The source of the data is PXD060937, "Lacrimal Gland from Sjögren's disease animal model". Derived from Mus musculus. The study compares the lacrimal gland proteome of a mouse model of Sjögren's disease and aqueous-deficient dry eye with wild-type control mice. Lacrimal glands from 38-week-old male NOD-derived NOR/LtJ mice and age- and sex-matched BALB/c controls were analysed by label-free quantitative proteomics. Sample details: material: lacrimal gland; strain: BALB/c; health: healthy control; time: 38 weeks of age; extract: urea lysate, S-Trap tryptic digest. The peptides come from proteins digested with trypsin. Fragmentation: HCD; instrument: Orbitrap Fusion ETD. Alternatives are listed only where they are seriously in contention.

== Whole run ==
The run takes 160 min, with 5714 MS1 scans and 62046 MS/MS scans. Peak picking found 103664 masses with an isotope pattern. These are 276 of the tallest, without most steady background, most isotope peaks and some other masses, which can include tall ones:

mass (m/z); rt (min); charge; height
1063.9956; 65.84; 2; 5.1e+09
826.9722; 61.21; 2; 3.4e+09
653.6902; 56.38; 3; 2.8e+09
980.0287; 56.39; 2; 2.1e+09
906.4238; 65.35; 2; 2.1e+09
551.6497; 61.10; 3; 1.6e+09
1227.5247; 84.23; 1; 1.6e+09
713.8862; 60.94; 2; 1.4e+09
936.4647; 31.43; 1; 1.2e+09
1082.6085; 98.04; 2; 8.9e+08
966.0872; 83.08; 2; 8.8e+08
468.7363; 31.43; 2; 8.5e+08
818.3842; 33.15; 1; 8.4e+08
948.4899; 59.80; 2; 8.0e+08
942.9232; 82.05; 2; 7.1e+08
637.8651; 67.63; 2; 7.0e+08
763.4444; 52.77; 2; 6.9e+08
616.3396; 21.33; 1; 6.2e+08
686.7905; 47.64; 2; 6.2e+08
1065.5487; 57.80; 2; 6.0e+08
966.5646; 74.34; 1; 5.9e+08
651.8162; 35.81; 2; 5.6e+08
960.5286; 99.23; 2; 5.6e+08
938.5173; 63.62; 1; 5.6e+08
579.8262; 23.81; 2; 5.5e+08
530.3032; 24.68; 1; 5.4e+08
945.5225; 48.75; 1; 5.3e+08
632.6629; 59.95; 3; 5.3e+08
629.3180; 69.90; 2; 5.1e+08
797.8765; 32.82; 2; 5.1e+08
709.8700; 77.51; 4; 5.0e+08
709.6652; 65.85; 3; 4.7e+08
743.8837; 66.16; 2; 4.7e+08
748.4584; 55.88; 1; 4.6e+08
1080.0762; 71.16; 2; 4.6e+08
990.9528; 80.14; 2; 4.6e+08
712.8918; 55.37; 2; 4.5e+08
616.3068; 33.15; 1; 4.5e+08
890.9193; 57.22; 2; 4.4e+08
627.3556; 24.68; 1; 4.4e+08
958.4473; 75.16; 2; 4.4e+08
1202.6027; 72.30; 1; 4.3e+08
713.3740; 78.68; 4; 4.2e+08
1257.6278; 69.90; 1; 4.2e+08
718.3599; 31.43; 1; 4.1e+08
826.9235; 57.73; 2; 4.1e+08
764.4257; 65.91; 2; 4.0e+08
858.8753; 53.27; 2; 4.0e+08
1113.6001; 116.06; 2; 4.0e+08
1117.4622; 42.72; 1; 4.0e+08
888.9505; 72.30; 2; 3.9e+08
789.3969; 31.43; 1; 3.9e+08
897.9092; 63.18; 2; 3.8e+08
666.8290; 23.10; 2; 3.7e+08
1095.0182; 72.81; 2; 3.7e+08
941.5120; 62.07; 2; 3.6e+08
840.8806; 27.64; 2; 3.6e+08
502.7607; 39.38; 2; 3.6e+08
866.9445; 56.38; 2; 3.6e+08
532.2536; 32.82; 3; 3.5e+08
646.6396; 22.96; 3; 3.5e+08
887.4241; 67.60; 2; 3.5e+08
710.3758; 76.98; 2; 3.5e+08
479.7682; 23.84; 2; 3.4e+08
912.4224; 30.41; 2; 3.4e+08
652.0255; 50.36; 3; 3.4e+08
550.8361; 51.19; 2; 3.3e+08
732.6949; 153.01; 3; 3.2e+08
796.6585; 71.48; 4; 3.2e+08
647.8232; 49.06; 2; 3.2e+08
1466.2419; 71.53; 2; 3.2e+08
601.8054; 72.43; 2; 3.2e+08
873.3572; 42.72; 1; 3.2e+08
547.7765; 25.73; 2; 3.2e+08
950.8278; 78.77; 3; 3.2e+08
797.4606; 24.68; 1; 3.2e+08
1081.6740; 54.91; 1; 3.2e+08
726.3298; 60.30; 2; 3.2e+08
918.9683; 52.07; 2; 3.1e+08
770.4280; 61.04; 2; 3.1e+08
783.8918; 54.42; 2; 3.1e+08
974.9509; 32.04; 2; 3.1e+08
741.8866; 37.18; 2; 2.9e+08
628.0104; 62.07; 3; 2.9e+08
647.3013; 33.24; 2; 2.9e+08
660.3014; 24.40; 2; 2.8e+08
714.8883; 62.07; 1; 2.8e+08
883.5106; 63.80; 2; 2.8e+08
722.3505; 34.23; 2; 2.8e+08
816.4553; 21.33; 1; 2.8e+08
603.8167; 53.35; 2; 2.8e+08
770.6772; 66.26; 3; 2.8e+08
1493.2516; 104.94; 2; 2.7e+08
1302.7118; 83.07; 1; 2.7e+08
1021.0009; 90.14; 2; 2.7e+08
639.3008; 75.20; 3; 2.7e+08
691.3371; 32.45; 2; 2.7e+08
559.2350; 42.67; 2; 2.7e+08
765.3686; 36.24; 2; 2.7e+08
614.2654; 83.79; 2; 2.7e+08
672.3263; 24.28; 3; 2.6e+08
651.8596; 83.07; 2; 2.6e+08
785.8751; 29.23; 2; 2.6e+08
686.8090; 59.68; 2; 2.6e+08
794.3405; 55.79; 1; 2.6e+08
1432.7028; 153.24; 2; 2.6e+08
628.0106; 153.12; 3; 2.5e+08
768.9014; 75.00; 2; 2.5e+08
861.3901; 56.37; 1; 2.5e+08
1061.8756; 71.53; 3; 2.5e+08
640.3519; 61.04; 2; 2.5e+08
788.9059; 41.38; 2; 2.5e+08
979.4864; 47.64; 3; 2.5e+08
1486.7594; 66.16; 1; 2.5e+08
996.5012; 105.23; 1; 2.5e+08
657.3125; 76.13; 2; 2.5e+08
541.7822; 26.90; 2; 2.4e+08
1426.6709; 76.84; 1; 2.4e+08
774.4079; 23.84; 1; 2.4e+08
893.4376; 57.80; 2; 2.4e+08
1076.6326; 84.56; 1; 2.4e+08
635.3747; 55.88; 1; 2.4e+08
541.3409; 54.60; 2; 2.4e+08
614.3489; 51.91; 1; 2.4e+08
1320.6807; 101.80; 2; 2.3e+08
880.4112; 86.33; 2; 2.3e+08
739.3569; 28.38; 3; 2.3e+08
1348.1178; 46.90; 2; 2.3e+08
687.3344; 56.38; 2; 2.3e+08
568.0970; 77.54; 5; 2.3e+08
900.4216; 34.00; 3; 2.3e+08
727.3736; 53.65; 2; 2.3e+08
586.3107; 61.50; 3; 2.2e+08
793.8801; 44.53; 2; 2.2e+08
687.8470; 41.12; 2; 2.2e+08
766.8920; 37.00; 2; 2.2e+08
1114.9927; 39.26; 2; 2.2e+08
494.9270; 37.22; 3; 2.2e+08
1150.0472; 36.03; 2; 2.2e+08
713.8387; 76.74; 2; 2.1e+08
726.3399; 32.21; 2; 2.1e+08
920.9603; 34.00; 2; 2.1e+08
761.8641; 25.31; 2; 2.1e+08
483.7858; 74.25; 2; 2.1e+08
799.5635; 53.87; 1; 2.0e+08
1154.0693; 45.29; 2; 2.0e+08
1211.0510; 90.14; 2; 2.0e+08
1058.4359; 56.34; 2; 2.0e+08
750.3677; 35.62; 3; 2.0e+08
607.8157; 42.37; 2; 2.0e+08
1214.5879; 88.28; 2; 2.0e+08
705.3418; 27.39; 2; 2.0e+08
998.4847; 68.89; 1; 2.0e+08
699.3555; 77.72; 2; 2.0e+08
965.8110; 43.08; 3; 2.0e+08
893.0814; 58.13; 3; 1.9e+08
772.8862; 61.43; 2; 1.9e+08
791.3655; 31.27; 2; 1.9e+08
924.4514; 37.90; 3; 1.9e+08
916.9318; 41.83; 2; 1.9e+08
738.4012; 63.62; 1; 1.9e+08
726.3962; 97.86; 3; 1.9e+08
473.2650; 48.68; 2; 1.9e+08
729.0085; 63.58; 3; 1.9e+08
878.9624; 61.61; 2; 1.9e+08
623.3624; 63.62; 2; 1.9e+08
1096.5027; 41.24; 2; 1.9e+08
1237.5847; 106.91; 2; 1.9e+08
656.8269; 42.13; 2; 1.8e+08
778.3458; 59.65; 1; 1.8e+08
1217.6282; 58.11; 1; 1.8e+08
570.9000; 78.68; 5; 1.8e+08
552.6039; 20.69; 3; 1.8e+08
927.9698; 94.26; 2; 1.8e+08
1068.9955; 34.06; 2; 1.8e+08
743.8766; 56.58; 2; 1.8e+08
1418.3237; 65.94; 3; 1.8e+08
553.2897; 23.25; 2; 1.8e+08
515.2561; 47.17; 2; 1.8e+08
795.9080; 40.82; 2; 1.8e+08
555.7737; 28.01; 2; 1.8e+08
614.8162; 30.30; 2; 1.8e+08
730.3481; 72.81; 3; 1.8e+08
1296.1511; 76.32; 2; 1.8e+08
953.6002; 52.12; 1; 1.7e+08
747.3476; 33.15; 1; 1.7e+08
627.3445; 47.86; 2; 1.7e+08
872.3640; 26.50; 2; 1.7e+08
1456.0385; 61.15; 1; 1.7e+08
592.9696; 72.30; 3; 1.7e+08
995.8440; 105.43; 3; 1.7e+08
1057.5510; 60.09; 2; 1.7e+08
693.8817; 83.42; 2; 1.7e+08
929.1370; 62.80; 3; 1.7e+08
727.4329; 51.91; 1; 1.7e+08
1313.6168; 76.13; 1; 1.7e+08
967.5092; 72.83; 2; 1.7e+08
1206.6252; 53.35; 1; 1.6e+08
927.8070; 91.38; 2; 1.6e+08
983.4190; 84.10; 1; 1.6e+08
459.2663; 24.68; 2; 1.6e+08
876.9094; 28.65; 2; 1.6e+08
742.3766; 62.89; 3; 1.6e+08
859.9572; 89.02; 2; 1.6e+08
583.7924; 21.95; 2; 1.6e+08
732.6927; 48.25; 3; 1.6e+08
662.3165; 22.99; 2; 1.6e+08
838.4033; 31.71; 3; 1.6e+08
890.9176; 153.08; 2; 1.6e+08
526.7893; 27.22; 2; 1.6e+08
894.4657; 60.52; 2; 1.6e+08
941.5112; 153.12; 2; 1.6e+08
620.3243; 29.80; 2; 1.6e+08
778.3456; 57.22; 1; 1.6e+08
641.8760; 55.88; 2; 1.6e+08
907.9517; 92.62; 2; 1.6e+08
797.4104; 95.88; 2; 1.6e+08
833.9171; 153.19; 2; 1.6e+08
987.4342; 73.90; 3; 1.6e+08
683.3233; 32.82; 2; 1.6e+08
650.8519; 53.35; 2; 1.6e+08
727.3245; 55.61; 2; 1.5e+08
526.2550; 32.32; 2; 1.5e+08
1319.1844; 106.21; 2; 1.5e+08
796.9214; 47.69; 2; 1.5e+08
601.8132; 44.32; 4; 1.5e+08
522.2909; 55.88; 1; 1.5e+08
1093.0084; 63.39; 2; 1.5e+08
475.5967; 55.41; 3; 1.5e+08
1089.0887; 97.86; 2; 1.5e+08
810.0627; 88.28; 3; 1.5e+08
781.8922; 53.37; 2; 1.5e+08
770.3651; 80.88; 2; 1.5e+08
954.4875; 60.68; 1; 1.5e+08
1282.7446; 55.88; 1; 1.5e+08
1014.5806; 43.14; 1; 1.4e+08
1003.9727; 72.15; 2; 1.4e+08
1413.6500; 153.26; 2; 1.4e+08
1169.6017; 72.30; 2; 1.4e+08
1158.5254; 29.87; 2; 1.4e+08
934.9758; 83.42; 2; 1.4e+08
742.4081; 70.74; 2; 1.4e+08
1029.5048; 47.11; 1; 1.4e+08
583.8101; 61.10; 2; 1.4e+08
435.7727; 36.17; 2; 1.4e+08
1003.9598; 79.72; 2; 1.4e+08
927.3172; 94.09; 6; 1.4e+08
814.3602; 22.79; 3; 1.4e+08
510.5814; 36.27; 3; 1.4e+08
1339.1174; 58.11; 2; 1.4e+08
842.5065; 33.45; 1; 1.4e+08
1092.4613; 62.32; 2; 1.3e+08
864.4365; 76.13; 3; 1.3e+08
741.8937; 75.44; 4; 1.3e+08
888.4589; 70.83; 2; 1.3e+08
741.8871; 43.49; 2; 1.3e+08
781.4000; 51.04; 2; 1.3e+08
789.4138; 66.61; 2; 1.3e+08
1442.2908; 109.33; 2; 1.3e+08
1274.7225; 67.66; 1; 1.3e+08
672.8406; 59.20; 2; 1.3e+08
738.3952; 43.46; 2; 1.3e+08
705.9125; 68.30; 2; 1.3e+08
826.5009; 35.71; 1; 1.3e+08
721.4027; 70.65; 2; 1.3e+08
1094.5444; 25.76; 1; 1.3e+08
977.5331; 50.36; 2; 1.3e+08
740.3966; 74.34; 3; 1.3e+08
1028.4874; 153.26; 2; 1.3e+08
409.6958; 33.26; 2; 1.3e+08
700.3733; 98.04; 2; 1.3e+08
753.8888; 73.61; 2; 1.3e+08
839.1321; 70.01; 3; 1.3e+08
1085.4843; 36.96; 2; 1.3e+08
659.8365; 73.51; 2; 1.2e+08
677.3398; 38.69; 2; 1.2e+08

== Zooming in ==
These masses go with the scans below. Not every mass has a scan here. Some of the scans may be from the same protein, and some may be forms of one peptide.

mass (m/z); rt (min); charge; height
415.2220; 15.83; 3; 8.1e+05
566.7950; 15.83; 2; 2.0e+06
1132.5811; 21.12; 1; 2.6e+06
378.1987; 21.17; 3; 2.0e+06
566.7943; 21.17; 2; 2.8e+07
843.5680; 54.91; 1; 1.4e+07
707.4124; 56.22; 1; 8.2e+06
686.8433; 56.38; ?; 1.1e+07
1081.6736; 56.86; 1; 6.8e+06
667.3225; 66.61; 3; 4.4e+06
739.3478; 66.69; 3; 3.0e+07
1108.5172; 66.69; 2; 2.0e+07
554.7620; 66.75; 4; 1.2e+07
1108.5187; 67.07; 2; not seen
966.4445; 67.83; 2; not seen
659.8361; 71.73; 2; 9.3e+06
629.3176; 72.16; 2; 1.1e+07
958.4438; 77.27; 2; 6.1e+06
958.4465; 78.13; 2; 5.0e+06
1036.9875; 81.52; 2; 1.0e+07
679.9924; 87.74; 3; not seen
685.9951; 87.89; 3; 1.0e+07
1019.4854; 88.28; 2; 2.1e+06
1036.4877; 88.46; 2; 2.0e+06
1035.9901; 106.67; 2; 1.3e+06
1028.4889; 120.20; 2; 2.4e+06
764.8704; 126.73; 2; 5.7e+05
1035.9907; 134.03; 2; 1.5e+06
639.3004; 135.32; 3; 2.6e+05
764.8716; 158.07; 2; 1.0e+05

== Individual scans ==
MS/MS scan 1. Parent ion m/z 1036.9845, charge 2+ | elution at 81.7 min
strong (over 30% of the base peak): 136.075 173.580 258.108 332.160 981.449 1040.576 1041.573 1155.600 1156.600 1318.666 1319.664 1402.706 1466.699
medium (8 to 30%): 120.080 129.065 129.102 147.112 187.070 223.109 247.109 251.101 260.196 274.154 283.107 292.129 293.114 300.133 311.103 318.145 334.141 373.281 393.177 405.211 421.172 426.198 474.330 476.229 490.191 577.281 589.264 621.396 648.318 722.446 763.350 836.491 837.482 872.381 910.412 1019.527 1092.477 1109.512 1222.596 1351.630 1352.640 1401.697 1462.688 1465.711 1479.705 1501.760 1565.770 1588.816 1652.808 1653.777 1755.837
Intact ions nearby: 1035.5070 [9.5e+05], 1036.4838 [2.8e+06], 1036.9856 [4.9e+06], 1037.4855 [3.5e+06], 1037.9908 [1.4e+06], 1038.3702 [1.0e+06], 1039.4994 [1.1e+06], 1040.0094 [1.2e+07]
Fragment assignments: 147.11 -> y1, 260.20 -> y2, 373.28 -> y3, 474.33 -> y4, 621.40 -> y5, 722.45 -> y6, 836.49 -> y7, 1040.58 -> y9, 1155.60 -> y10, 1318.67 -> y11, 1465.71 -> y12, 129.07 -> b2, 258.11 -> b3, 421.17 -> b4, 129.10 -> y1-H2O, 1401.70 -> y12-CH4SO, 490.19 -> b5-H2O, 589.26 -> b6-H2O, 393.18 -> a4, 334.14 -> internal-SVM[Oxidation], 120.08 -> immonium F, 136.08 -> immonium Y, 1041.57 -> y9 isotope, 1156.60 -> y10 isotope, 1319.66 -> y11 isotope, 1402.71 -> y12-CH4SO isotope
Candidates:
  AGEYSVM[Oxidation]YDGFNTFTILK via the M+1 peak	medium
  AGEYSVM[Oxidation]YDGFN[Deamidated]TFTILK	very low
Deamidation and a 13C precursor both add about 1 Da.

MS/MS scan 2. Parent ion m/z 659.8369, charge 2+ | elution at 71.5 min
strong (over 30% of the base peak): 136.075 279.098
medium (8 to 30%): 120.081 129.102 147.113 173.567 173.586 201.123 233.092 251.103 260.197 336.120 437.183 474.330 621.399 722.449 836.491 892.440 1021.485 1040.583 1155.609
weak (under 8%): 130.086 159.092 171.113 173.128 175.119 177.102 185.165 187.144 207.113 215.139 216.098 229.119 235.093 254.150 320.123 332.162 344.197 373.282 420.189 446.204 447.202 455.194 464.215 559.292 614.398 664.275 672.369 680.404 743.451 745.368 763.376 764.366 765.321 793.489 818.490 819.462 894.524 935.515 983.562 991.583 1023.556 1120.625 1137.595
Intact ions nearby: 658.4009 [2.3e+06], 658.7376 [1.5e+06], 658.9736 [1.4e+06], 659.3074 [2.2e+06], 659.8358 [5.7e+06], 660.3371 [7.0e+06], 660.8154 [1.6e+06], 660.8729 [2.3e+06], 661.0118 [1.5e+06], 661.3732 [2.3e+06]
Fragment assignments: 147.11 -> y1, 260.20 -> y2, 373.28 -> y3, 474.33 -> y4, 621.40 -> y5, 722.45 -> y6, 836.49 -> y7, 983.56 -> y8, 1040.58 -> y9, 1155.61 -> y10, 279.10 -> b2, 336.12 -> b3, 129.10 -> y1-H2O, 130.09 -> y1-NH3, 819.46 -> y7-NH3, 1023.56 -> y9-NH3, 1137.60 -> y10-H2O, 251.10 -> a2, 187.14 -> internal-TI-CO, 215.14 -> internal-TI, 216.10 -> internal-NT, 320.12 -> internal-DGF, 420.19 -> internal-GFNT, 464.22 -> internal-NTFT, 120.08 -> immonium F, 136.08 -> immonium Y
Candidates:
  YDGFNTFTILK	high

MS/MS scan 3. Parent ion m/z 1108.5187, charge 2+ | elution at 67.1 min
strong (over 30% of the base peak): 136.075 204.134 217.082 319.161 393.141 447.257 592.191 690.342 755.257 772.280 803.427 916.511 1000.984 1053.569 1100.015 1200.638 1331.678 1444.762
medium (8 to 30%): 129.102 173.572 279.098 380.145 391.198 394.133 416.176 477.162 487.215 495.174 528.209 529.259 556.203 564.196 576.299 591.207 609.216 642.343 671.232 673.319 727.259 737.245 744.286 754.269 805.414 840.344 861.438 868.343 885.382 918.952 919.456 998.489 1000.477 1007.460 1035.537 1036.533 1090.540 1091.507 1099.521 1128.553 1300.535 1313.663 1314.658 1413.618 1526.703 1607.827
Fragment assignments: 204.13 -> y2, 319.16 -> y3, 447.26 -> y4, 576.30 -> y5, 690.34 -> y6, 803.43 -> y7, 916.51 -> y8, 1053.57 -> y9, 1200.64 -> y10, 1331.68 -> y11, 1444.76 -> y12, 1607.83 -> y13, 861.44 -> y14(2+), 918.95 -> y15(2+), 1000.48 -> y16(2+), 217.08 -> b2, 380.15 -> b3, 495.17 -> b4, 609.22 -> b5, 772.28 -> b6, 1300.54 -> b10, 1413.62 -> b11, 1526.70 -> b12, 129.10 -> y1-H2O, 673.32 -> y6-NH3, 1313.66 -> y11-H2O, 1314.66 -> y11-NH3, 477.16 -> b4-H2O, 591.21 -> b5-H2O, 592.19 -> b5-NH3, 754.27 -> b6-H2O, 755.26 -> b6-NH3, 868.34 -> b7-NH3, 744.29 -> a6, 1099.52 -> prec-H2O(2+), 1100.02 -> prec-NH3(2+), 279.10 -> internal-DY, 391.20 -> internal-NYI, 393.14 -> internal-YDN, 416.18 -> internal-MFH, 487.22 -> internal-NEKD, 529.26 -> internal-IMFH, 556.20 -> internal-YDNY, 136.08 -> immonium Y, 919.46 -> y15(2+) isotope, 1000.98 -> y16(2+) isotope
Candidates:
  TDYDNYIMFHLINEKDGK	high

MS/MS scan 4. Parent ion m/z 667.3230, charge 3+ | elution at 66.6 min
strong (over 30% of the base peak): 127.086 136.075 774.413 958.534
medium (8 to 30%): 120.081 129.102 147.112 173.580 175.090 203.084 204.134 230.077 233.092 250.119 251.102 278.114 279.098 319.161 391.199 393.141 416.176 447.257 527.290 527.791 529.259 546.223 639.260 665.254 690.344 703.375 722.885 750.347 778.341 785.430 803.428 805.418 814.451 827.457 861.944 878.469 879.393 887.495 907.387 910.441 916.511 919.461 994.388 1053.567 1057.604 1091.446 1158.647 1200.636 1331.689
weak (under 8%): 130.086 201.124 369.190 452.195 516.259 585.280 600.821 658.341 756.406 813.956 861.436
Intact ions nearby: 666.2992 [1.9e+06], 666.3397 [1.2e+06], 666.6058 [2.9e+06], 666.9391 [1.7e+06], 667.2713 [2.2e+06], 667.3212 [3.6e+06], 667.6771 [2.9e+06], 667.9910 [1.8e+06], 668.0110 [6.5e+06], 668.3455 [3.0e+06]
Against scan 3, the neutral mass is about 216.08 Da lighter. The peaks in common include that scan's y4, y6, y7, y8, y9, y10, y11 and y14(2+). Shifted by that mass: scan 3's b4 to 279.10 (b2 here), b5 to 393.14 (b3 here).
Fragment assignments: 147.11 -> y1, 204.13 -> y2, 319.16 -> y3, 447.26 -> y4, 690.34 -> y6, 803.43 -> y7, 916.51 -> y8, 1053.57 -> y9, 527.29 -> y9(2+), 1200.64 -> y10, 600.82 -> y10(2+), 1331.69 -> y11, 722.89 -> y12(2+), 861.44 -> y14(2+), 279.10 -> b2, 393.14 -> b3, 129.10 -> y1-H2O, 130.09 -> y1-NH3, 910.44 -> y15-NH3(2+), 251.10 -> a2, 391.20 -> internal-NYI, 416.18 -> internal-MFH, 529.26 -> internal-IMFH, 120.08 -> immonium F, 136.08 -> immonium Y, 861.94 -> y14(2+) isotope
Candidates:
  YDNYIMFHLINEKDGK	high

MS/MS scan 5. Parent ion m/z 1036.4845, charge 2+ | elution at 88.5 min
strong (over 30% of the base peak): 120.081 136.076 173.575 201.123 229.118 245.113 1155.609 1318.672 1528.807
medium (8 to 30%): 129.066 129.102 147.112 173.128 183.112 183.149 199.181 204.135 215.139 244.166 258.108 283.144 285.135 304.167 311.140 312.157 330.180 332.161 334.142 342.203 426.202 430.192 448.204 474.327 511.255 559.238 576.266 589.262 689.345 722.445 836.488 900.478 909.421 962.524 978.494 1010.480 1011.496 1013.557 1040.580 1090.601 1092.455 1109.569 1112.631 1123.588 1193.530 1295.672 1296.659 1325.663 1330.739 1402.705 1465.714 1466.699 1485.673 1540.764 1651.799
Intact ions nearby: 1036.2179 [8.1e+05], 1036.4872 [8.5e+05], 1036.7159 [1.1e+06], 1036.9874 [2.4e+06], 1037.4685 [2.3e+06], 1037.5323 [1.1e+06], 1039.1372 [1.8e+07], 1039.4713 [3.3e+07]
Compared with scan 2, the neutral mass is about 753.30 Da heavier. Shared peaks include that scan's y1, y4, y6, y7, y9 and y10.
Fragment assignments: 147.11 -> y1, 474.33 -> y4, 722.45 -> y6, 836.49 -> y7, 1040.58 -> y9, 1155.61 -> y10, 1318.67 -> y11, 1465.71 -> y12, 1651.80 -> y14, 129.07 -> b2, 258.11 -> b3, 129.10 -> y1-H2O, 589.26 -> b6-H2O, 334.14 -> internal-SVM[Oxidation], 120.08 -> immonium F, 136.08 -> immonium Y
Candidates:
  AGEYSVM[Oxidation]YDGFNTFTILK	high

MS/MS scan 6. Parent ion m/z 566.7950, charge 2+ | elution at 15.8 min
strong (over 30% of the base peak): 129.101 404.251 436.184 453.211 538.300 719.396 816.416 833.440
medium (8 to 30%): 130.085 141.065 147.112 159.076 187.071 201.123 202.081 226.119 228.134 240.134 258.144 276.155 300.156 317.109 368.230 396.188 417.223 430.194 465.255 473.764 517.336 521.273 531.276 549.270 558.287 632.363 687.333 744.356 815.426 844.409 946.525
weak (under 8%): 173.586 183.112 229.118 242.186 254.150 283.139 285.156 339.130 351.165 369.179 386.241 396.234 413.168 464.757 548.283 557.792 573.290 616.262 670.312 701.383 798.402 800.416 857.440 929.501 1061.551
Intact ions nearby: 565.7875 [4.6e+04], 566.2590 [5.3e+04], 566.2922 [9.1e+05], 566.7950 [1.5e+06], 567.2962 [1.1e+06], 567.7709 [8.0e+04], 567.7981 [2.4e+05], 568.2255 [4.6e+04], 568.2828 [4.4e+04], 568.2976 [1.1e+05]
Fragment assignments: 147.11 -> y1, 276.16 -> y2, 404.25 -> y3, 517.34 -> y4, 632.36 -> y5, 719.40 -> y6, 833.44 -> y7, 417.22 -> y7(2+), 946.53 -> y8, 473.76 -> y8(2+), 1061.55 -> y9, 531.28 -> y9(2+), 187.07 -> b2, 300.16 -> b3, 616.26 -> b6, 857.44 -> b8, 129.10 -> y1-H2O, 130.09 -> y1-NH3, 258.14 -> y2-H2O, 386.24 -> y3-H2O, 701.38 -> y6-H2O, 815.43 -> y7-H2O, 816.42 -> y7-NH3, 929.50 -> y8-NH3, 464.76 -> y8-H2O(2+), 465.26 -> y8-NH3(2+), 396.19 -> b4-H2O, 159.08 -> a2, 557.79 -> prec-H2O(2+), 558.29 -> prec-NH3(2+), 201.12 -> internal-DL-CO, 202.08 -> internal-NS, 228.13 -> internal-LN, 229.12 -> internal-DL, 242.19 -> internal-IK, 317.11 -> internal-NSD, 430.19 -> internal-DLNS
Candidates:
  ADLNSDIKEK	high

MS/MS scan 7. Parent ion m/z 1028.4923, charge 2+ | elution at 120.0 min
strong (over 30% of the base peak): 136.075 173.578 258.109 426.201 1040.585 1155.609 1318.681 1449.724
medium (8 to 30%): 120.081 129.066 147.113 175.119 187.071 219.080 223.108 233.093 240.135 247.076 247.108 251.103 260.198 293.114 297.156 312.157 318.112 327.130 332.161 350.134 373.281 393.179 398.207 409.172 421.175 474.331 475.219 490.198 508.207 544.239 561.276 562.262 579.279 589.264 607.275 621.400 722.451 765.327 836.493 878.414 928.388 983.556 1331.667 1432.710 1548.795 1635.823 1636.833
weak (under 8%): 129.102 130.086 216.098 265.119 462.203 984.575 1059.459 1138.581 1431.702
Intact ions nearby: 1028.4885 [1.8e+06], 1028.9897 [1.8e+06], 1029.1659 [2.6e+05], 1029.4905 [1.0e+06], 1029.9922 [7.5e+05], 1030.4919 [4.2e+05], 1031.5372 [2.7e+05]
Against scan 5, this peptide measures about 15.98 Da lighter. Recurring here: scan 5's b3, y1, y4, y6, y7, y9, y10 and y11. Moved by the same mass: scan 5's y12 to 1449.72, y14 to 1635.82.
Fragment assignments: 147.11 -> y1, 260.20 -> y2, 373.28 -> y3, 474.33 -> y4, 621.40 -> y5, 722.45 -> y6, 836.49 -> y7, 983.56 -> y8, 1040.59 -> y9, 1155.61 -> y10, 1318.68 -> y11, 1449.72 -> y12, 1548.80 -> y13, 1635.82 -> y14, 129.07 -> b2, 258.11 -> b3, 421.18 -> b4, 508.21 -> b5, 607.28 -> b6, 129.10 -> y1-H2O, 130.09 -> y1-NH3, 1138.58 -> y10-NH3, 1431.70 -> y12-H2O, 1432.71 -> y12-NH3, 490.20 -> b5-H2O, 589.26 -> b6-H2O, 393.18 -> a4, 579.28 -> a6, 187.07 -> internal-GE, 216.10 -> internal-NT, 223.11 -> internal-YS-CO, 233.09 -> internal-YS-H2O, 251.10 -> internal-YS, 265.12 -> internal-EY-CO, 293.11 -> internal-EY, 350.13 -> internal-GEY, 120.08 -> immonium F, 136.08 -> immonium Y, 1636.83 -> y14 isotope
Candidates:
  AGEYSVMYDGFNTFTILK	high

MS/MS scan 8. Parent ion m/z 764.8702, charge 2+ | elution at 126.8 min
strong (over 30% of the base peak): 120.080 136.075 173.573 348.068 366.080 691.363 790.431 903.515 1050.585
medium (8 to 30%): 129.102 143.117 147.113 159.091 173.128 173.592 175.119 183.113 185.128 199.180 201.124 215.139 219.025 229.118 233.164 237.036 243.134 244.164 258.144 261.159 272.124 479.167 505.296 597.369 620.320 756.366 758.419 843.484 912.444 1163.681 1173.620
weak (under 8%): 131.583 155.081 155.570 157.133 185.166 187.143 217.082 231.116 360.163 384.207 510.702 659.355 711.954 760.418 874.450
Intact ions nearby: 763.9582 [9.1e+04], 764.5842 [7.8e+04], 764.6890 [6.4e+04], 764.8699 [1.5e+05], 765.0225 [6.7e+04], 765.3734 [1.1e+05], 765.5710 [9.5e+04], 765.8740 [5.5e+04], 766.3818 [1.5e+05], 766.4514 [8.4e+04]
Fragment assignments: 147.11 -> y1, 505.30 -> y4, 620.32 -> y5, 691.36 -> y6, 790.43 -> y7, 903.52 -> y8, 1050.59 -> y9, 237.04 -> b2, 366.08 -> b3, 479.17 -> b4, 129.10 -> y1-H2O, 258.14 -> y2-H2O, 219.03 -> b2-H2O, 348.07 -> b3-H2O, 756.37 -> prec-NH3(2+), 215.14 -> internal-EI-CO, 217.08 -> internal-SE, 233.16 -> internal-IF-CO, 243.13 -> internal-EI, 261.16 -> internal-IF, 120.08 -> immonium F
Candidates:
  C[Methylthio]SEIFLVADKTEK	high

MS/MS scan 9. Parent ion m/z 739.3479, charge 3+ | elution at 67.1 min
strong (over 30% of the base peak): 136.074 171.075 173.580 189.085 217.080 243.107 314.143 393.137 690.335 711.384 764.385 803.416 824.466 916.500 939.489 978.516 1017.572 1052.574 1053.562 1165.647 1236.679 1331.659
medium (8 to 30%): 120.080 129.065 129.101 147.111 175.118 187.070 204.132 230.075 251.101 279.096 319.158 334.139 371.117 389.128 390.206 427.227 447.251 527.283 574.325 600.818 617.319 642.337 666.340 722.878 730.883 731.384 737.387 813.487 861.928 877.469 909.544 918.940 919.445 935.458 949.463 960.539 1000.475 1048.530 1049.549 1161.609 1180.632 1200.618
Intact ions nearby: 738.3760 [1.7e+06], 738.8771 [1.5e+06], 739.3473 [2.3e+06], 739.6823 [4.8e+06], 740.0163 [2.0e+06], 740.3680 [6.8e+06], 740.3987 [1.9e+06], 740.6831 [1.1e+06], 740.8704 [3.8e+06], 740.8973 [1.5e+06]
Same neutral mass as scan 3, in a different charge state and at about the same time. The peaks in common include that scan's y6, y7, y8, y9, y10, y11, y15(2+) and y16(2+).
Fragment assignments: 147.11 -> y1, 204.13 -> y2, 319.16 -> y3, 447.25 -> y4, 690.34 -> y6, 803.42 -> y7, 916.50 -> y8, 1053.56 -> y9, 527.28 -> y9(2+), 1200.62 -> y10, 600.82 -> y10(2+), 1331.66 -> y11, 666.34 -> y11(2+), 722.88 -> y12(2+), 918.94 -> y15(2+), 1000.48 -> y16(2+), 217.08 -> b2, 129.10 -> y1-H2O, 189.09 -> a2, 393.14 -> internal-YDN, 120.08 -> immonium F, 136.07 -> immonium Y
Candidates:
  TDYDNYIMFHLINEKDGK	high

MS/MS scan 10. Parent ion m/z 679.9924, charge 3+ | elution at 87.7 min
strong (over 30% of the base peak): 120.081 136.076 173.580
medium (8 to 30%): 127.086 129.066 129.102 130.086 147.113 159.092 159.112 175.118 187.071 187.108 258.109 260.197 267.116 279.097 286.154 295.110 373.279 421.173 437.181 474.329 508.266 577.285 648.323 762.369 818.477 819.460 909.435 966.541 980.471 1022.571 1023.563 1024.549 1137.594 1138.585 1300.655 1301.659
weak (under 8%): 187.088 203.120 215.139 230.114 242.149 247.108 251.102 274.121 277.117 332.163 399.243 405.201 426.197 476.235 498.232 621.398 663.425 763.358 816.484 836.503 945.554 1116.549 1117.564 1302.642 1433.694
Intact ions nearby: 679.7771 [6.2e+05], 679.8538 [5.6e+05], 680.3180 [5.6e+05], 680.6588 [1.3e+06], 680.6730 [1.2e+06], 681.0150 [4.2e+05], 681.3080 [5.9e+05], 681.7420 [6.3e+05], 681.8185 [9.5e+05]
Against scan 7, the neutral mass is about 18.01 Da lighter. Recurring here: scan 7's b2, b3, b4, y1, y2, y3, y4 and y5. Shifted by that mass: scan 7's y7 to 818.48, y9 to 1022.57, y10 to 1137.59, y11 to 1300.66.
Fragment assignments: 147.11 -> y1, 260.20 -> y2, 373.28 -> y3, 474.33 -> y4, 621.40 -> y5, 818.48 -> y7, 1022.57 -> y9, 1137.59 -> y10, 1300.66 -> y11, 129.07 -> b2, 258.11 -> b3, 421.17 -> b4, 129.10 -> y1-H2O, 130.09 -> y1-NH3, 230.11 -> a3, 332.16 -> internal-T[Dehydrated]FT, 120.08 -> immonium F, 136.08 -> immonium Y, 1301.66 -> y11 isotope
Candidates:
  AGEYSVMYDGFNT[Dehydrated]FTILK	medium
  AGEYSVMYD[Dehydrated]GFNTFTILK	very low
Same sequence; the site is what is uncertain.

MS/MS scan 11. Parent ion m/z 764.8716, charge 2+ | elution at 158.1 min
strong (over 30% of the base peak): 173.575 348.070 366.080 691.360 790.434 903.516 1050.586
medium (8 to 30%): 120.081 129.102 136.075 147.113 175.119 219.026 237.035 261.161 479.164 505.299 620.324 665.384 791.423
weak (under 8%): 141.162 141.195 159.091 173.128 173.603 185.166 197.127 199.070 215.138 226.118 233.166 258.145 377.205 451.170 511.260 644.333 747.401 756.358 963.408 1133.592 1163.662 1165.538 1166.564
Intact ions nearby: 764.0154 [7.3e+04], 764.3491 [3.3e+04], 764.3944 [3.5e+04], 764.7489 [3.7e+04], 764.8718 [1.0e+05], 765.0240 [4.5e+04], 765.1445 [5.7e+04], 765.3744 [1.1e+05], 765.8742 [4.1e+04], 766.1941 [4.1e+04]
Same precursor as scan 8, but 31 min later. Shared peaks include scan 8's b4, y1, y4, y5, y6, y7, y8 and y9.
Fragment assignments: 147.11 -> y1, 377.21 -> y3, 505.30 -> y4, 620.32 -> y5, 691.36 -> y6, 790.43 -> y7, 903.52 -> y8, 1050.59 -> y9, 1163.66 -> y10, 237.04 -> b2, 366.08 -> b3, 479.16 -> b4, 129.10 -> y1-H2O, 258.15 -> y2-H2O, 219.03 -> b2-H2O, 348.07 -> b3-H2O, 451.17 -> a4, 756.36 -> prec-NH3(2+), 233.17 -> internal-IF-CO, 261.16 -> internal-IF, 120.08 -> immonium F
Candidates:
  C[Methylthio]SEIFLVADKTEK	high

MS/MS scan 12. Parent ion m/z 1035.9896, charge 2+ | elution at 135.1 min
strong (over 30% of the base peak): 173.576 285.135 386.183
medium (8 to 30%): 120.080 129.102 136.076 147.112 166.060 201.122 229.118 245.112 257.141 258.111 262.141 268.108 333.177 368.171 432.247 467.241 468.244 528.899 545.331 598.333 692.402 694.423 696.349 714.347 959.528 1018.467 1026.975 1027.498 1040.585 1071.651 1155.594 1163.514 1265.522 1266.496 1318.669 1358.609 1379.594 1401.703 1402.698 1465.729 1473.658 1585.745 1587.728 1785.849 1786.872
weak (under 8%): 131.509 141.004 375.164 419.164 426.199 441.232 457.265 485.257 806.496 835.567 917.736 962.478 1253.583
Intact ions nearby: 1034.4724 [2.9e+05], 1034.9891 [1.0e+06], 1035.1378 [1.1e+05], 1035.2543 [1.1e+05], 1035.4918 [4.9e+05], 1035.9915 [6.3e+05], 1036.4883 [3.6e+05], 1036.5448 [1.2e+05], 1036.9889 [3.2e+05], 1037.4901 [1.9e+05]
Fragment assignments: 147.11 -> y1, 262.14 -> y2, 333.18 -> y3, 432.25 -> y4, 545.33 -> y5, 692.40 -> y6, 1358.61 -> y12, 1473.66 -> y13, 1786.87 -> y16, 285.14 -> b2, 386.18 -> b3, 485.26 -> b4, 598.33 -> b5, 1266.50 -> b11, 1379.59 -> b12, 129.10 -> y1-H2O, 245.11 -> y2-NH3, 368.17 -> b3-H2O, 467.24 -> b4-H2O, 257.14 -> a2, 1026.98 -> prec-H2O(2+), 201.12 -> internal-TV, 229.12 -> internal-ID, 120.08 -> immonium F
Candidates:
  FHTVIDGEC[Trioxidation]SEIFLVADK	medium

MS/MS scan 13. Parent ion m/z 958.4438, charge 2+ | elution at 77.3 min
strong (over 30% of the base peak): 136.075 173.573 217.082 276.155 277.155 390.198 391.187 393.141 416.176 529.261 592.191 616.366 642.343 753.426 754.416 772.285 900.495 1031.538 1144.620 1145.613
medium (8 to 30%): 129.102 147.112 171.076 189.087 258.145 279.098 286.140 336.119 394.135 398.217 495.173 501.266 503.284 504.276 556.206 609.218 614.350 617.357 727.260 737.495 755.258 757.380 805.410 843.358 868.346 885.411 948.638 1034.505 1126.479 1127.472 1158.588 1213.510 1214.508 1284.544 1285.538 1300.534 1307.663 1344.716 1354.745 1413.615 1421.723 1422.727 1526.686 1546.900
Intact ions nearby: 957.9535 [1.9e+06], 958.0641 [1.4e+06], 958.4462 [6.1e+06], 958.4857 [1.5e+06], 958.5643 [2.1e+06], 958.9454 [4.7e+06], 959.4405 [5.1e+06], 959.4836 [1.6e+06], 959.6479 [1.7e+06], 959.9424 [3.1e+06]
Relative to scan 9, this peptide measures about 300.15 Da lighter. Shared peaks include that scan's b2 and y1. Moved by the same mass: scan 9's y8 to 616.37 (y5 here), y9 to 753.43 (y6 here).
Fragment assignments: 147.11 -> y1, 276.16 -> y2, 390.20 -> y3, 503.28 -> y4, 616.37 -> y5, 753.43 -> y6, 900.50 -> y7, 1031.54 -> y8, 1144.62 -> y9, 1421.72 -> y11, 217.08 -> b2, 495.17 -> b4, 609.22 -> b5, 772.29 -> b6, 1300.53 -> b10, 1413.62 -> b11, 1526.69 -> b12, 129.10 -> y1-H2O, 258.15 -> y2-H2O, 592.19 -> b5-NH3, 755.26 -> b6-NH3, 868.35 -> b7-NH3, 189.09 -> a2, 277.16 -> internal-YI, 279.10 -> internal-DY, 393.14 -> internal-YDN, 398.22 -> internal-FHL, 416.18 -> internal-MFH, 529.26 -> internal-IMFH, 556.21 -> internal-YDNY, 136.08 -> immonium Y, 1145.61 -> y9 isotope, 1422.73 -> y11 isotope
Candidates:
  TDYDNYIMFHLINEK	high

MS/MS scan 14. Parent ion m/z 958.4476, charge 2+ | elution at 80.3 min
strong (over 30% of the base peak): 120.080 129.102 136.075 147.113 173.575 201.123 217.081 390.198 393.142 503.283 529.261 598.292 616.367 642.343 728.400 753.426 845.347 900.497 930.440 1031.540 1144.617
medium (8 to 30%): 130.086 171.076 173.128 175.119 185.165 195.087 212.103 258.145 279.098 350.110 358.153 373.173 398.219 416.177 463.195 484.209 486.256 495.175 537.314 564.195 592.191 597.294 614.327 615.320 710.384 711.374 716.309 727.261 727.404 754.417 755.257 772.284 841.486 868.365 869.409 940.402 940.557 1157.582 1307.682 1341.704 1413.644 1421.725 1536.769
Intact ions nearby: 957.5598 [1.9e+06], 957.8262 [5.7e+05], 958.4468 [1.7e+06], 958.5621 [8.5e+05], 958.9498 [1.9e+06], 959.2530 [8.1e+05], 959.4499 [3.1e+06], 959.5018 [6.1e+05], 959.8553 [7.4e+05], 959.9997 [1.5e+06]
The same precursor as scan 13, but 3 min later. Shared peaks include scan 13's y3, y4, y5, y6, y7, y8, y9 and y11.
Fragment assignments: 147.11 -> y1, 390.20 -> y3, 503.28 -> y4, 616.37 -> y5, 753.43 -> y6, 900.50 -> y7, 1031.54 -> y8, 1144.62 -> y9, 1307.68 -> y10, 1421.73 -> y11, 711.37 -> y11(2+), 1536.77 -> y12, 217.08 -> b2, 495.18 -> b4, 772.28 -> b6, 129.10 -> y1-H2O, 130.09 -> y1-NH3, 258.15 -> y2-H2O, 373.17 -> y3-NH3, 486.26 -> y4-NH3, 592.19 -> b5-NH3, 755.26 -> b6-NH3, 279.10 -> internal-DY, 393.14 -> internal-YDN, 398.22 -> internal-FHL, 416.18 -> internal-MFH, 529.26 -> internal-IMFH, 120.08 -> immonium F, 136.08 -> immonium Y
Candidates:
  TDYDNYIMFHLINEK	high

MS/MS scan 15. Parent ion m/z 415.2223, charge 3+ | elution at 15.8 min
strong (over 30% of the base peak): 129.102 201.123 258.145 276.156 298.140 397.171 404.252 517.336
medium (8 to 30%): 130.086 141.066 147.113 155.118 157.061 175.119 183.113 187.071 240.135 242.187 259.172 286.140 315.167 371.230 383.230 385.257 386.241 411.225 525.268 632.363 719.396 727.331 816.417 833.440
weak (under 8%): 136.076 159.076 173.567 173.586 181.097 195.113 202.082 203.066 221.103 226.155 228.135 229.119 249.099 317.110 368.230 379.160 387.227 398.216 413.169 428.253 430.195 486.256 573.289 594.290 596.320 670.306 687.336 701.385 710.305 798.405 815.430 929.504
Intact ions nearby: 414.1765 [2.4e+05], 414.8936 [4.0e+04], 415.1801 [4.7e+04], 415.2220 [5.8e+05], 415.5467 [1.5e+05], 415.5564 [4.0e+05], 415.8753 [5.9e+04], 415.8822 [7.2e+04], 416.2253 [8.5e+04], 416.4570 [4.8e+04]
Relative to scan 6, the neutral mass is about 111.07 Da heavier. Shared peaks include that scan's y1, y2, y3, y4, y5 and y6. Moved by the same mass: scan 6's b6 to 727.33 (b7 here).
Fragment assignments: 147.11 -> y1, 276.16 -> y2, 404.25 -> y3, 517.34 -> y4, 259.17 -> y4(2+), 632.36 -> y5, 719.40 -> y6, 816.42 -> y7, 929.50 -> y8, 315.17 -> b3, 428.25 -> b4, 525.27 -> b5, 727.33 -> b7, 129.10 -> y1-H2O, 130.09 -> y1-NH3, 258.15 -> y2-H2O, 386.24 -> y3-H2O, 387.23 -> y3-NH3, 701.39 -> y6-H2O, 798.41 -> y7-H2O, 183.11 -> b2-NH3, 298.14 -> b3-NH3, 411.23 -> b4-NH3, 594.29 -> b6-H2O, 710.31 -> b7-NH3, 159.08 -> internal-AD-CO, 187.07 -> internal-AD, 201.12 -> internal-DL-CO, 203.07 -> internal-SD, 229.12 -> internal-DL, 242.19 -> internal-IK, 371.23 -> internal-IKE, 397.17 -> internal-ADLN[Ammonia-loss], 413.17 -> internal-DLN[Ammonia-loss]S, 486.26 -> internal-DIKE
Candidates:
  KADLN[Ammonia-loss]SDIKEK	medium

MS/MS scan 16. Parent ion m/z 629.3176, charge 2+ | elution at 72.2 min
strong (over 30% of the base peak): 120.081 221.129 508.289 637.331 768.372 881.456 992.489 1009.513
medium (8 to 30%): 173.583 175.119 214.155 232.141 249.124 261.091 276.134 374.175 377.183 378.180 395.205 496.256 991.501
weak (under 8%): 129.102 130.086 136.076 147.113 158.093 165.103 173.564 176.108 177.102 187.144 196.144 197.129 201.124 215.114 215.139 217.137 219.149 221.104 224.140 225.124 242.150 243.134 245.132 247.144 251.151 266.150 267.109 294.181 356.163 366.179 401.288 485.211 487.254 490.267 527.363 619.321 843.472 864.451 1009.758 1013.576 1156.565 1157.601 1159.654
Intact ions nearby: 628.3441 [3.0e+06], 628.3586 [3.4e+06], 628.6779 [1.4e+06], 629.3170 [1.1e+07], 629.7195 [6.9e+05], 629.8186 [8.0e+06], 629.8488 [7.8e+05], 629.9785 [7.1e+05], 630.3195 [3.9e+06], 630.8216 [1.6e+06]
Fragment assignments: 175.12 -> y1, 232.14 -> y2, 395.21 -> y3, 508.29 -> y4, 637.33 -> y5, 768.37 -> y6, 881.46 -> y7, 1009.51 -> y8, 249.12 -> b2, 377.18 -> b3, 490.27 -> b4, 158.09 -> y1-NH3, 215.11 -> y2-NH3, 378.18 -> y3-NH3, 619.32 -> y5-H2O, 991.50 -> y8-H2O, 992.49 -> y8-NH3, 496.26 -> y8-H2O(2+), 221.13 -> a2, 214.16 -> internal-QL-CO, 215.14 -> internal-EL-CO, 217.14 -> internal-LM-CO, 225.12 -> internal-EL-H2O, 242.15 -> internal-QL, 243.13 -> internal-EL, 245.13 -> internal-LM, 261.09 -> internal-ME, 276.13 -> internal-FQ, 356.16 -> internal-LME-H2O, 374.18 -> internal-LME, 120.08 -> immonium F, 136.08 -> immonium Y
Candidates:
  TFQLMELYGR	high

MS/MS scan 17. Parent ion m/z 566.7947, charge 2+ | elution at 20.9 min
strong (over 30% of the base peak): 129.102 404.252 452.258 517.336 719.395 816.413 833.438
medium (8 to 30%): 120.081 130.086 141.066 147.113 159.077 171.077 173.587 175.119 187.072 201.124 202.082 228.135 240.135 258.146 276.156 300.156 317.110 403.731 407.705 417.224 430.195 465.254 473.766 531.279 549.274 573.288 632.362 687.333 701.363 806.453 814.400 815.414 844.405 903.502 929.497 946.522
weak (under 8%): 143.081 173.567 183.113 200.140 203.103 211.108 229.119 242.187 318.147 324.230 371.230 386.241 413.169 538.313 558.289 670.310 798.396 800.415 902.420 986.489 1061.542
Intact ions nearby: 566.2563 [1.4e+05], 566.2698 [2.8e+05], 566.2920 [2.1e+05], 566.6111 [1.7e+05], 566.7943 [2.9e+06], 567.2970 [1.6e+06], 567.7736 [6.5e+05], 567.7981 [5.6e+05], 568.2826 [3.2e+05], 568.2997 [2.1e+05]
The same precursor as scan 6, but 5 min later. Recurring here: that scan's y5, y6, y7, y7(2+), y8, y8(2+), y9 and y9(2+).
Fragment assignments: 147.11 -> y1, 276.16 -> y2, 404.25 -> y3, 517.34 -> y4, 632.36 -> y5, 719.40 -> y6, 833.44 -> y7, 417.22 -> y7(2+), 946.52 -> y8, 473.77 -> y8(2+), 1061.54 -> y9, 531.28 -> y9(2+), 187.07 -> b2, 300.16 -> b3, 986.49 -> b9, 129.10 -> y1-H2O, 130.09 -> y1-NH3, 258.15 -> y2-H2O, 386.24 -> y3-H2O, 816.41 -> y7-NH3, 929.50 -> y8-NH3, 465.25 -> y8-NH3(2+), 159.08 -> a2, 558.29 -> prec-NH3(2+), 200.14 -> internal-LN-CO, 201.12 -> internal-DL-CO, 202.08 -> internal-NS, 228.14 -> internal-LN, 229.12 -> internal-DL, 242.19 -> internal-IK, 317.11 -> internal-NSD, 371.23 -> internal-IKE, 430.20 -> internal-DLNS
Candidates:
  ADLNSDIKEK	high

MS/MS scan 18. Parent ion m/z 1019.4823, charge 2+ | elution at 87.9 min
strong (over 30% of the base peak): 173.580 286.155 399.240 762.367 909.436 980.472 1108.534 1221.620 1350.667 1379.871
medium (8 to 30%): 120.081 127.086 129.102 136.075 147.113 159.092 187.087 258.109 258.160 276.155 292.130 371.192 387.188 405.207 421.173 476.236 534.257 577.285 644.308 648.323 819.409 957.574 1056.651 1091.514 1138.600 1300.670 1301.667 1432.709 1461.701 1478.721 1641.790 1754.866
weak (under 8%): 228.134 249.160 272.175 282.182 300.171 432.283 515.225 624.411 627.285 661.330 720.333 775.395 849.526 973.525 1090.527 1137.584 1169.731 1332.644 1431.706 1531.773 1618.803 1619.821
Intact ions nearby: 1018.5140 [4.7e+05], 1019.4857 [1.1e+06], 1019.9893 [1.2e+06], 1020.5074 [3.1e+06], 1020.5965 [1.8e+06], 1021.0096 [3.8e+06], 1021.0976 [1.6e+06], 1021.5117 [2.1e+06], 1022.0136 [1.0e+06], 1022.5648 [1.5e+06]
Fragment assignments: 147.11 -> y1, 1137.58 -> y10, 1300.67 -> y11, 1431.71 -> y12, 258.11 -> b3, 421.17 -> b4, 129.10 -> y1-H2O, 120.08 -> immonium F, 136.08 -> immonium Y
Candidates:
  AGEYSVMYDGFNTFT[Dehydrated]ILK	very low
  AGEYSVMYDGFNT[Dehydrated]FTILK	very low
  AGEYSVMYD[Dehydrated]GFNTFTILK	very low
Same sequence; the site is what is uncertain.

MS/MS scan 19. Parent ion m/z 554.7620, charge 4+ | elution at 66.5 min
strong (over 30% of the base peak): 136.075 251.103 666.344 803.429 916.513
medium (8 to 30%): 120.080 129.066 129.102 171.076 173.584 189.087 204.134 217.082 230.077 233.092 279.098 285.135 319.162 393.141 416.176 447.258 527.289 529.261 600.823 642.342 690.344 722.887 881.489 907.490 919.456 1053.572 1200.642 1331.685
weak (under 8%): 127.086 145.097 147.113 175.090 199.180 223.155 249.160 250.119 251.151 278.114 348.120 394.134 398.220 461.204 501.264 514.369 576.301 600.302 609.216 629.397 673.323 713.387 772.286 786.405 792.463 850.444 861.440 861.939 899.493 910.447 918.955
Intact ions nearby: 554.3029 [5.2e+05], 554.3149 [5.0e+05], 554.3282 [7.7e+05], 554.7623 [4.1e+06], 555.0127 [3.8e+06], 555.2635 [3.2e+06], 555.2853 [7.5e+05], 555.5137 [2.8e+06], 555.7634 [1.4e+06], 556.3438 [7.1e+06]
The same neutral mass as scan 9, in a different charge state. The peaks in common include that scan's y9, y9(2+), y10, y10(2+), y11, y11(2+), y12(2+) and y15(2+).
Fragment assignments: 147.11 -> y1, 204.13 -> y2, 319.16 -> y3, 447.26 -> y4, 576.30 -> y5, 690.34 -> y6, 803.43 -> y7, 916.51 -> y8, 1053.57 -> y9, 527.29 -> y9(2+), 1200.64 -> y10, 600.82 -> y10(2+), 1331.69 -> y11, 666.34 -> y11(2+), 722.89 -> y12(2+), 861.44 -> y14(2+), 918.96 -> y15(2+), 217.08 -> b2, 609.22 -> b5, 772.29 -> b6, 129.10 -> y1-H2O, 673.32 -> y6-NH3, 786.41 -> y7-NH3, 899.49 -> y8-NH3, 910.45 -> y15-NH3(2+), 189.09 -> a2, 223.16 -> internal-HL-CO, 230.08 -> internal-DN, 250.12 -> internal-NY-CO, 251.10 -> internal-DY-CO, 251.15 -> internal-HL, 278.11 -> internal-NY, 279.10 -> internal-DY, 285.14 -> internal-FH, 393.14 -> internal-YDN, 398.22 -> internal-FHL, 416.18 -> internal-MFH, 529.26 -> internal-IMFH, 120.08 -> immonium F, 136.08 -> immonium Y, 861.94 -> y14(2+) isotope
Candidates:
  TDYDNYIMFHLINEKDGK	high

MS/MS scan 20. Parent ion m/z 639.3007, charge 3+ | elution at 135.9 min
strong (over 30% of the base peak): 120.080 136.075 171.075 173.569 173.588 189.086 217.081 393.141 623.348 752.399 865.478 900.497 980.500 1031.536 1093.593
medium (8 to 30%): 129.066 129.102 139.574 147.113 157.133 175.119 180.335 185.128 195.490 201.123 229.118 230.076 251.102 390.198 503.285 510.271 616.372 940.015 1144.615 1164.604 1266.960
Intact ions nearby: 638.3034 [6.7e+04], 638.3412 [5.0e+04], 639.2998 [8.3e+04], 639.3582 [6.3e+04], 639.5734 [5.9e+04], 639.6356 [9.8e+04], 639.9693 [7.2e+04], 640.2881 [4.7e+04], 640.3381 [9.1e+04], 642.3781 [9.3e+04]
Same neutral mass as scan 14, in a different charge state, but 56 min later. Shared peaks include scan 14's b2, y1, y3, y4, y5, y7, y8 and y9.
Fragment assignments: 147.11 -> y1, 390.20 -> y3, 503.29 -> y4, 616.37 -> y5, 900.50 -> y7, 1031.54 -> y8, 1144.62 -> y9, 217.08 -> b2, 129.10 -> y1-H2O, 189.09 -> a2, 393.14 -> internal-YDN, 120.08 -> immonium F, 136.08 -> immonium Y
Candidates:
  TDYDNYIMFHLINEK	high

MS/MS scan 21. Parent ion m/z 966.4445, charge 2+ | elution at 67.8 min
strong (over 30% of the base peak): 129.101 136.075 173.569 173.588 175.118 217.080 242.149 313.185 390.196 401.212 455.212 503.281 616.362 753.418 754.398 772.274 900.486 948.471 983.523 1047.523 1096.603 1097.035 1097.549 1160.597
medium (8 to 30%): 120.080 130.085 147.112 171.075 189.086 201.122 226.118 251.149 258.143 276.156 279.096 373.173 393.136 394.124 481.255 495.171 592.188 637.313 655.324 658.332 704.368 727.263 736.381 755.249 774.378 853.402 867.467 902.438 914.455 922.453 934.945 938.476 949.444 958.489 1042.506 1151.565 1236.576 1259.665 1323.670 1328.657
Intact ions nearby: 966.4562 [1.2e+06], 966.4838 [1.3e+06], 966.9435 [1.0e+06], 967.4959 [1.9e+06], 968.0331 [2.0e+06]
Against scan 14, the neutral mass is about 15.99 Da heavier. Recurring here: that scan's b4, b6, y1, y3, y4, y5, y6 and y7. Moved by the same mass: scan 14's y8 to 1047.52, y9 to 1160.60, y10 to 1323.67.
Fragment assignments: 147.11 -> y1, 276.16 -> y2, 390.20 -> y3, 503.28 -> y4, 616.36 -> y5, 753.42 -> y6, 900.49 -> y7, 1047.52 -> y8, 1160.60 -> y9, 1323.67 -> y10, 217.08 -> b2, 495.17 -> b4, 772.27 -> b6, 129.10 -> y1-H2O, 130.09 -> y1-NH3, 258.14 -> y2-H2O, 373.17 -> y3-NH3, 983.52 -> y8-CH4SO, 1096.60 -> y9-CH4SO, 1259.67 -> y10-CH4SO, 592.19 -> b5-NH3, 755.25 -> b6-NH3, 189.09 -> a2, 393.14 -> internal-YDN, 394.12 -> internal-DYD, 120.08 -> immonium F, 136.08 -> immonium Y
Candidates:
  TDYDNYIM[Oxidation]FHLINEK	high

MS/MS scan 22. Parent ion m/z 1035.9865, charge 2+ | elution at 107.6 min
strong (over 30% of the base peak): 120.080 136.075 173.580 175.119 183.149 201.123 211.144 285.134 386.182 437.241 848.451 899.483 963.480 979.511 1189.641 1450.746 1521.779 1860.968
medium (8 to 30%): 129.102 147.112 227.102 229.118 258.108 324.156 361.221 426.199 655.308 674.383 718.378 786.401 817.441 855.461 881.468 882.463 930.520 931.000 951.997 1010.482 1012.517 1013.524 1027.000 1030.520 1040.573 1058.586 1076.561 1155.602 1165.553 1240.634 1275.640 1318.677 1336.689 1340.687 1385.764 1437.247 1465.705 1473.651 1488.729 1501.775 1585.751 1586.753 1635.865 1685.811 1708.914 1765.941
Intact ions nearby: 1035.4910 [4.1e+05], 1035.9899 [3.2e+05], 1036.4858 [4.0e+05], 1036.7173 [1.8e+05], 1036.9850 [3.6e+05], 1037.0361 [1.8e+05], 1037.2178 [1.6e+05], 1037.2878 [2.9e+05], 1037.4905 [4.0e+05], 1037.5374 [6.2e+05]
Fragment assignments: no assignments
Candidates: no peptide assigned

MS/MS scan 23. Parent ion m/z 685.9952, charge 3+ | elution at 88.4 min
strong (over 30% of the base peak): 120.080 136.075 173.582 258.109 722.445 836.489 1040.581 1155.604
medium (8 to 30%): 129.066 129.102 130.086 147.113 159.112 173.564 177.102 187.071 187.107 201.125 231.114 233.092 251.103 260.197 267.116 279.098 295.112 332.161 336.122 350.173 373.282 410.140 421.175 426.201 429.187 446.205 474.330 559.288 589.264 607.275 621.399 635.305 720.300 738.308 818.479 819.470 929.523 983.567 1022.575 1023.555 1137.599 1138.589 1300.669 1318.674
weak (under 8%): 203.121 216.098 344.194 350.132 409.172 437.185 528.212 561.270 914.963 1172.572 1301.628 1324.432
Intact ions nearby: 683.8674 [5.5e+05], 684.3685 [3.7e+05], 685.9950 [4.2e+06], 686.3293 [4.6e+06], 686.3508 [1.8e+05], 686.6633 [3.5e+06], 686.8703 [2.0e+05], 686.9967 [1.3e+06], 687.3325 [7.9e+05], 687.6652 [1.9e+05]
Same neutral mass as scan 7, at another charge, but 32 min earlier. Shared peaks include scan 7's y4, y5, y6, y7, y8, y9, y10 and y11.
Fragment assignments: 147.11 -> y1, 260.20 -> y2, 373.28 -> y3, 474.33 -> y4, 621.40 -> y5, 722.45 -> y6, 836.49 -> y7, 983.57 -> y8, 1040.58 -> y9, 1155.60 -> y10, 1318.67 -> y11, 129.07 -> b2, 258.11 -> b3, 421.18 -> b4, 607.28 -> b6, 738.31 -> b7, 129.10 -> y1-H2O, 130.09 -> y1-NH3, 818.48 -> y7-H2O, 819.47 -> y7-NH3, 1022.58 -> y9-H2O, 1023.56 -> y9-NH3, 1137.60 -> y10-H2O, 1138.59 -> y10-NH3, 1300.67 -> y11-H2O, 1301.63 -> y11-NH3, 589.26 -> b6-H2O, 720.30 -> b7-H2O, 159.11 -> internal-SV-CO, 187.07 -> internal-GE, 187.11 -> internal-SV, 203.12 -> internal-VM-CO, 216.10 -> internal-NT, 231.11 -> internal-VM, 233.09 -> internal-YS-H2O, 251.10 -> internal-YS, 267.12 -> internal-MY-CO, 279.10 -> internal-YD, 295.11 -> internal-MY, 332.16 -> internal-YSV-H2O, 336.12 -> internal-YDG, 350.13 -> internal-GEY, 350.17 -> internal-YSV, 410.14 -> internal-MYD, 120.08 -> immonium F, 136.08 -> immonium Y
Candidates:
  AGEYSVMYDGFNTFTILK	high

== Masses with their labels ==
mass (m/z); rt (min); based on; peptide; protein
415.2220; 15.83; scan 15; KADLN[Ammonia-loss]SDIKEK (uncertain); Mup4, if the peptide is right
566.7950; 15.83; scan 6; ADLNSDIKEK; Mup4
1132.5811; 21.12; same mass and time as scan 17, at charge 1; ADLNSDIKEK; Mup4
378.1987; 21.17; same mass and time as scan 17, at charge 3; ADLNSDIKEK; Mup4
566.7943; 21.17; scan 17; ADLNSDIKEK; Mup4
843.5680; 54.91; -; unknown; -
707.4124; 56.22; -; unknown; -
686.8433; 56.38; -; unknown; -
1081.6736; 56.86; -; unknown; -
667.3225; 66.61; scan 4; YDNYIMFHLINEKDGK; Mup4
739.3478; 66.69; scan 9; TDYDNYIMFHLINEKDGK; Mup4
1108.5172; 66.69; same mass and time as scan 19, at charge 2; TDYDNYIMFHLINEKDGK; Mup4
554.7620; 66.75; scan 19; TDYDNYIMFHLINEKDGK; Mup4
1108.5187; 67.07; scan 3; TDYDNYIMFHLINEKDGK; Mup4
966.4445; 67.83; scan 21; TDYDNYIM[Oxidation]FHLINEK; Mup4
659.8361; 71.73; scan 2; YDGFNTFTILK; Mup4 (or a close relative)
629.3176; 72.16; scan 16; TFQLMELYGR; Mup4 (or a close relative)
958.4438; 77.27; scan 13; TDYDNYIMFHLINEK; Mup4
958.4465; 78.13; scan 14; TDYDNYIMFHLINEK; Mup4
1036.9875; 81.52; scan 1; AGEYSVM[Oxidation]YDGFNTFTILK via the M+1 peak (uncertain); Mup4
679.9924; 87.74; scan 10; AGEYSVMYDGFNT[Dehydrated]FTILK (site uncertain); Mup4
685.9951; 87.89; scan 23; AGEYSVMYDGFNTFTILK; Mup4
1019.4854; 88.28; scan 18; AGEYSVMYDGFNTFT[Dehydrated]ILK (only a guess); Mup4, if the peptide is right
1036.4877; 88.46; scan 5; AGEYSVM[Oxidation]YDGFNTFTILK; Mup4
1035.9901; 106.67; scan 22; unknown; -
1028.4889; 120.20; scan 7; AGEYSVMYDGFNTFTILK; Mup4
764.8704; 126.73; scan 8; C[Methylthio]SEIFLVADKTEK; Mup4 (or a close relative)
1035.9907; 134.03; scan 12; FHTVIDGEC[Trioxidation]SEIFLVADK (uncertain); Mup4, if the peptide is right
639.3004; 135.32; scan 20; TDYDNYIMFHLINEK; Mup4
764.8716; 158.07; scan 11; C[Methylthio]SEIFLVADKTEK; Mup4 (or a close relative)

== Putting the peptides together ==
- Scans 1, 2, 3, 4, 5, 6, 7, 8, 9, 10, 11, 13, 14, 16, 17, 19, 20, 21 and 23: 8 peptides of Major urinary protein 4 (Mup4, P11590). These scans cover residues 80-138 and 140-149 of its 178 residues. 3 of the peptides could also come from a close relative. Scans 12, 15 and 18 may belong here too.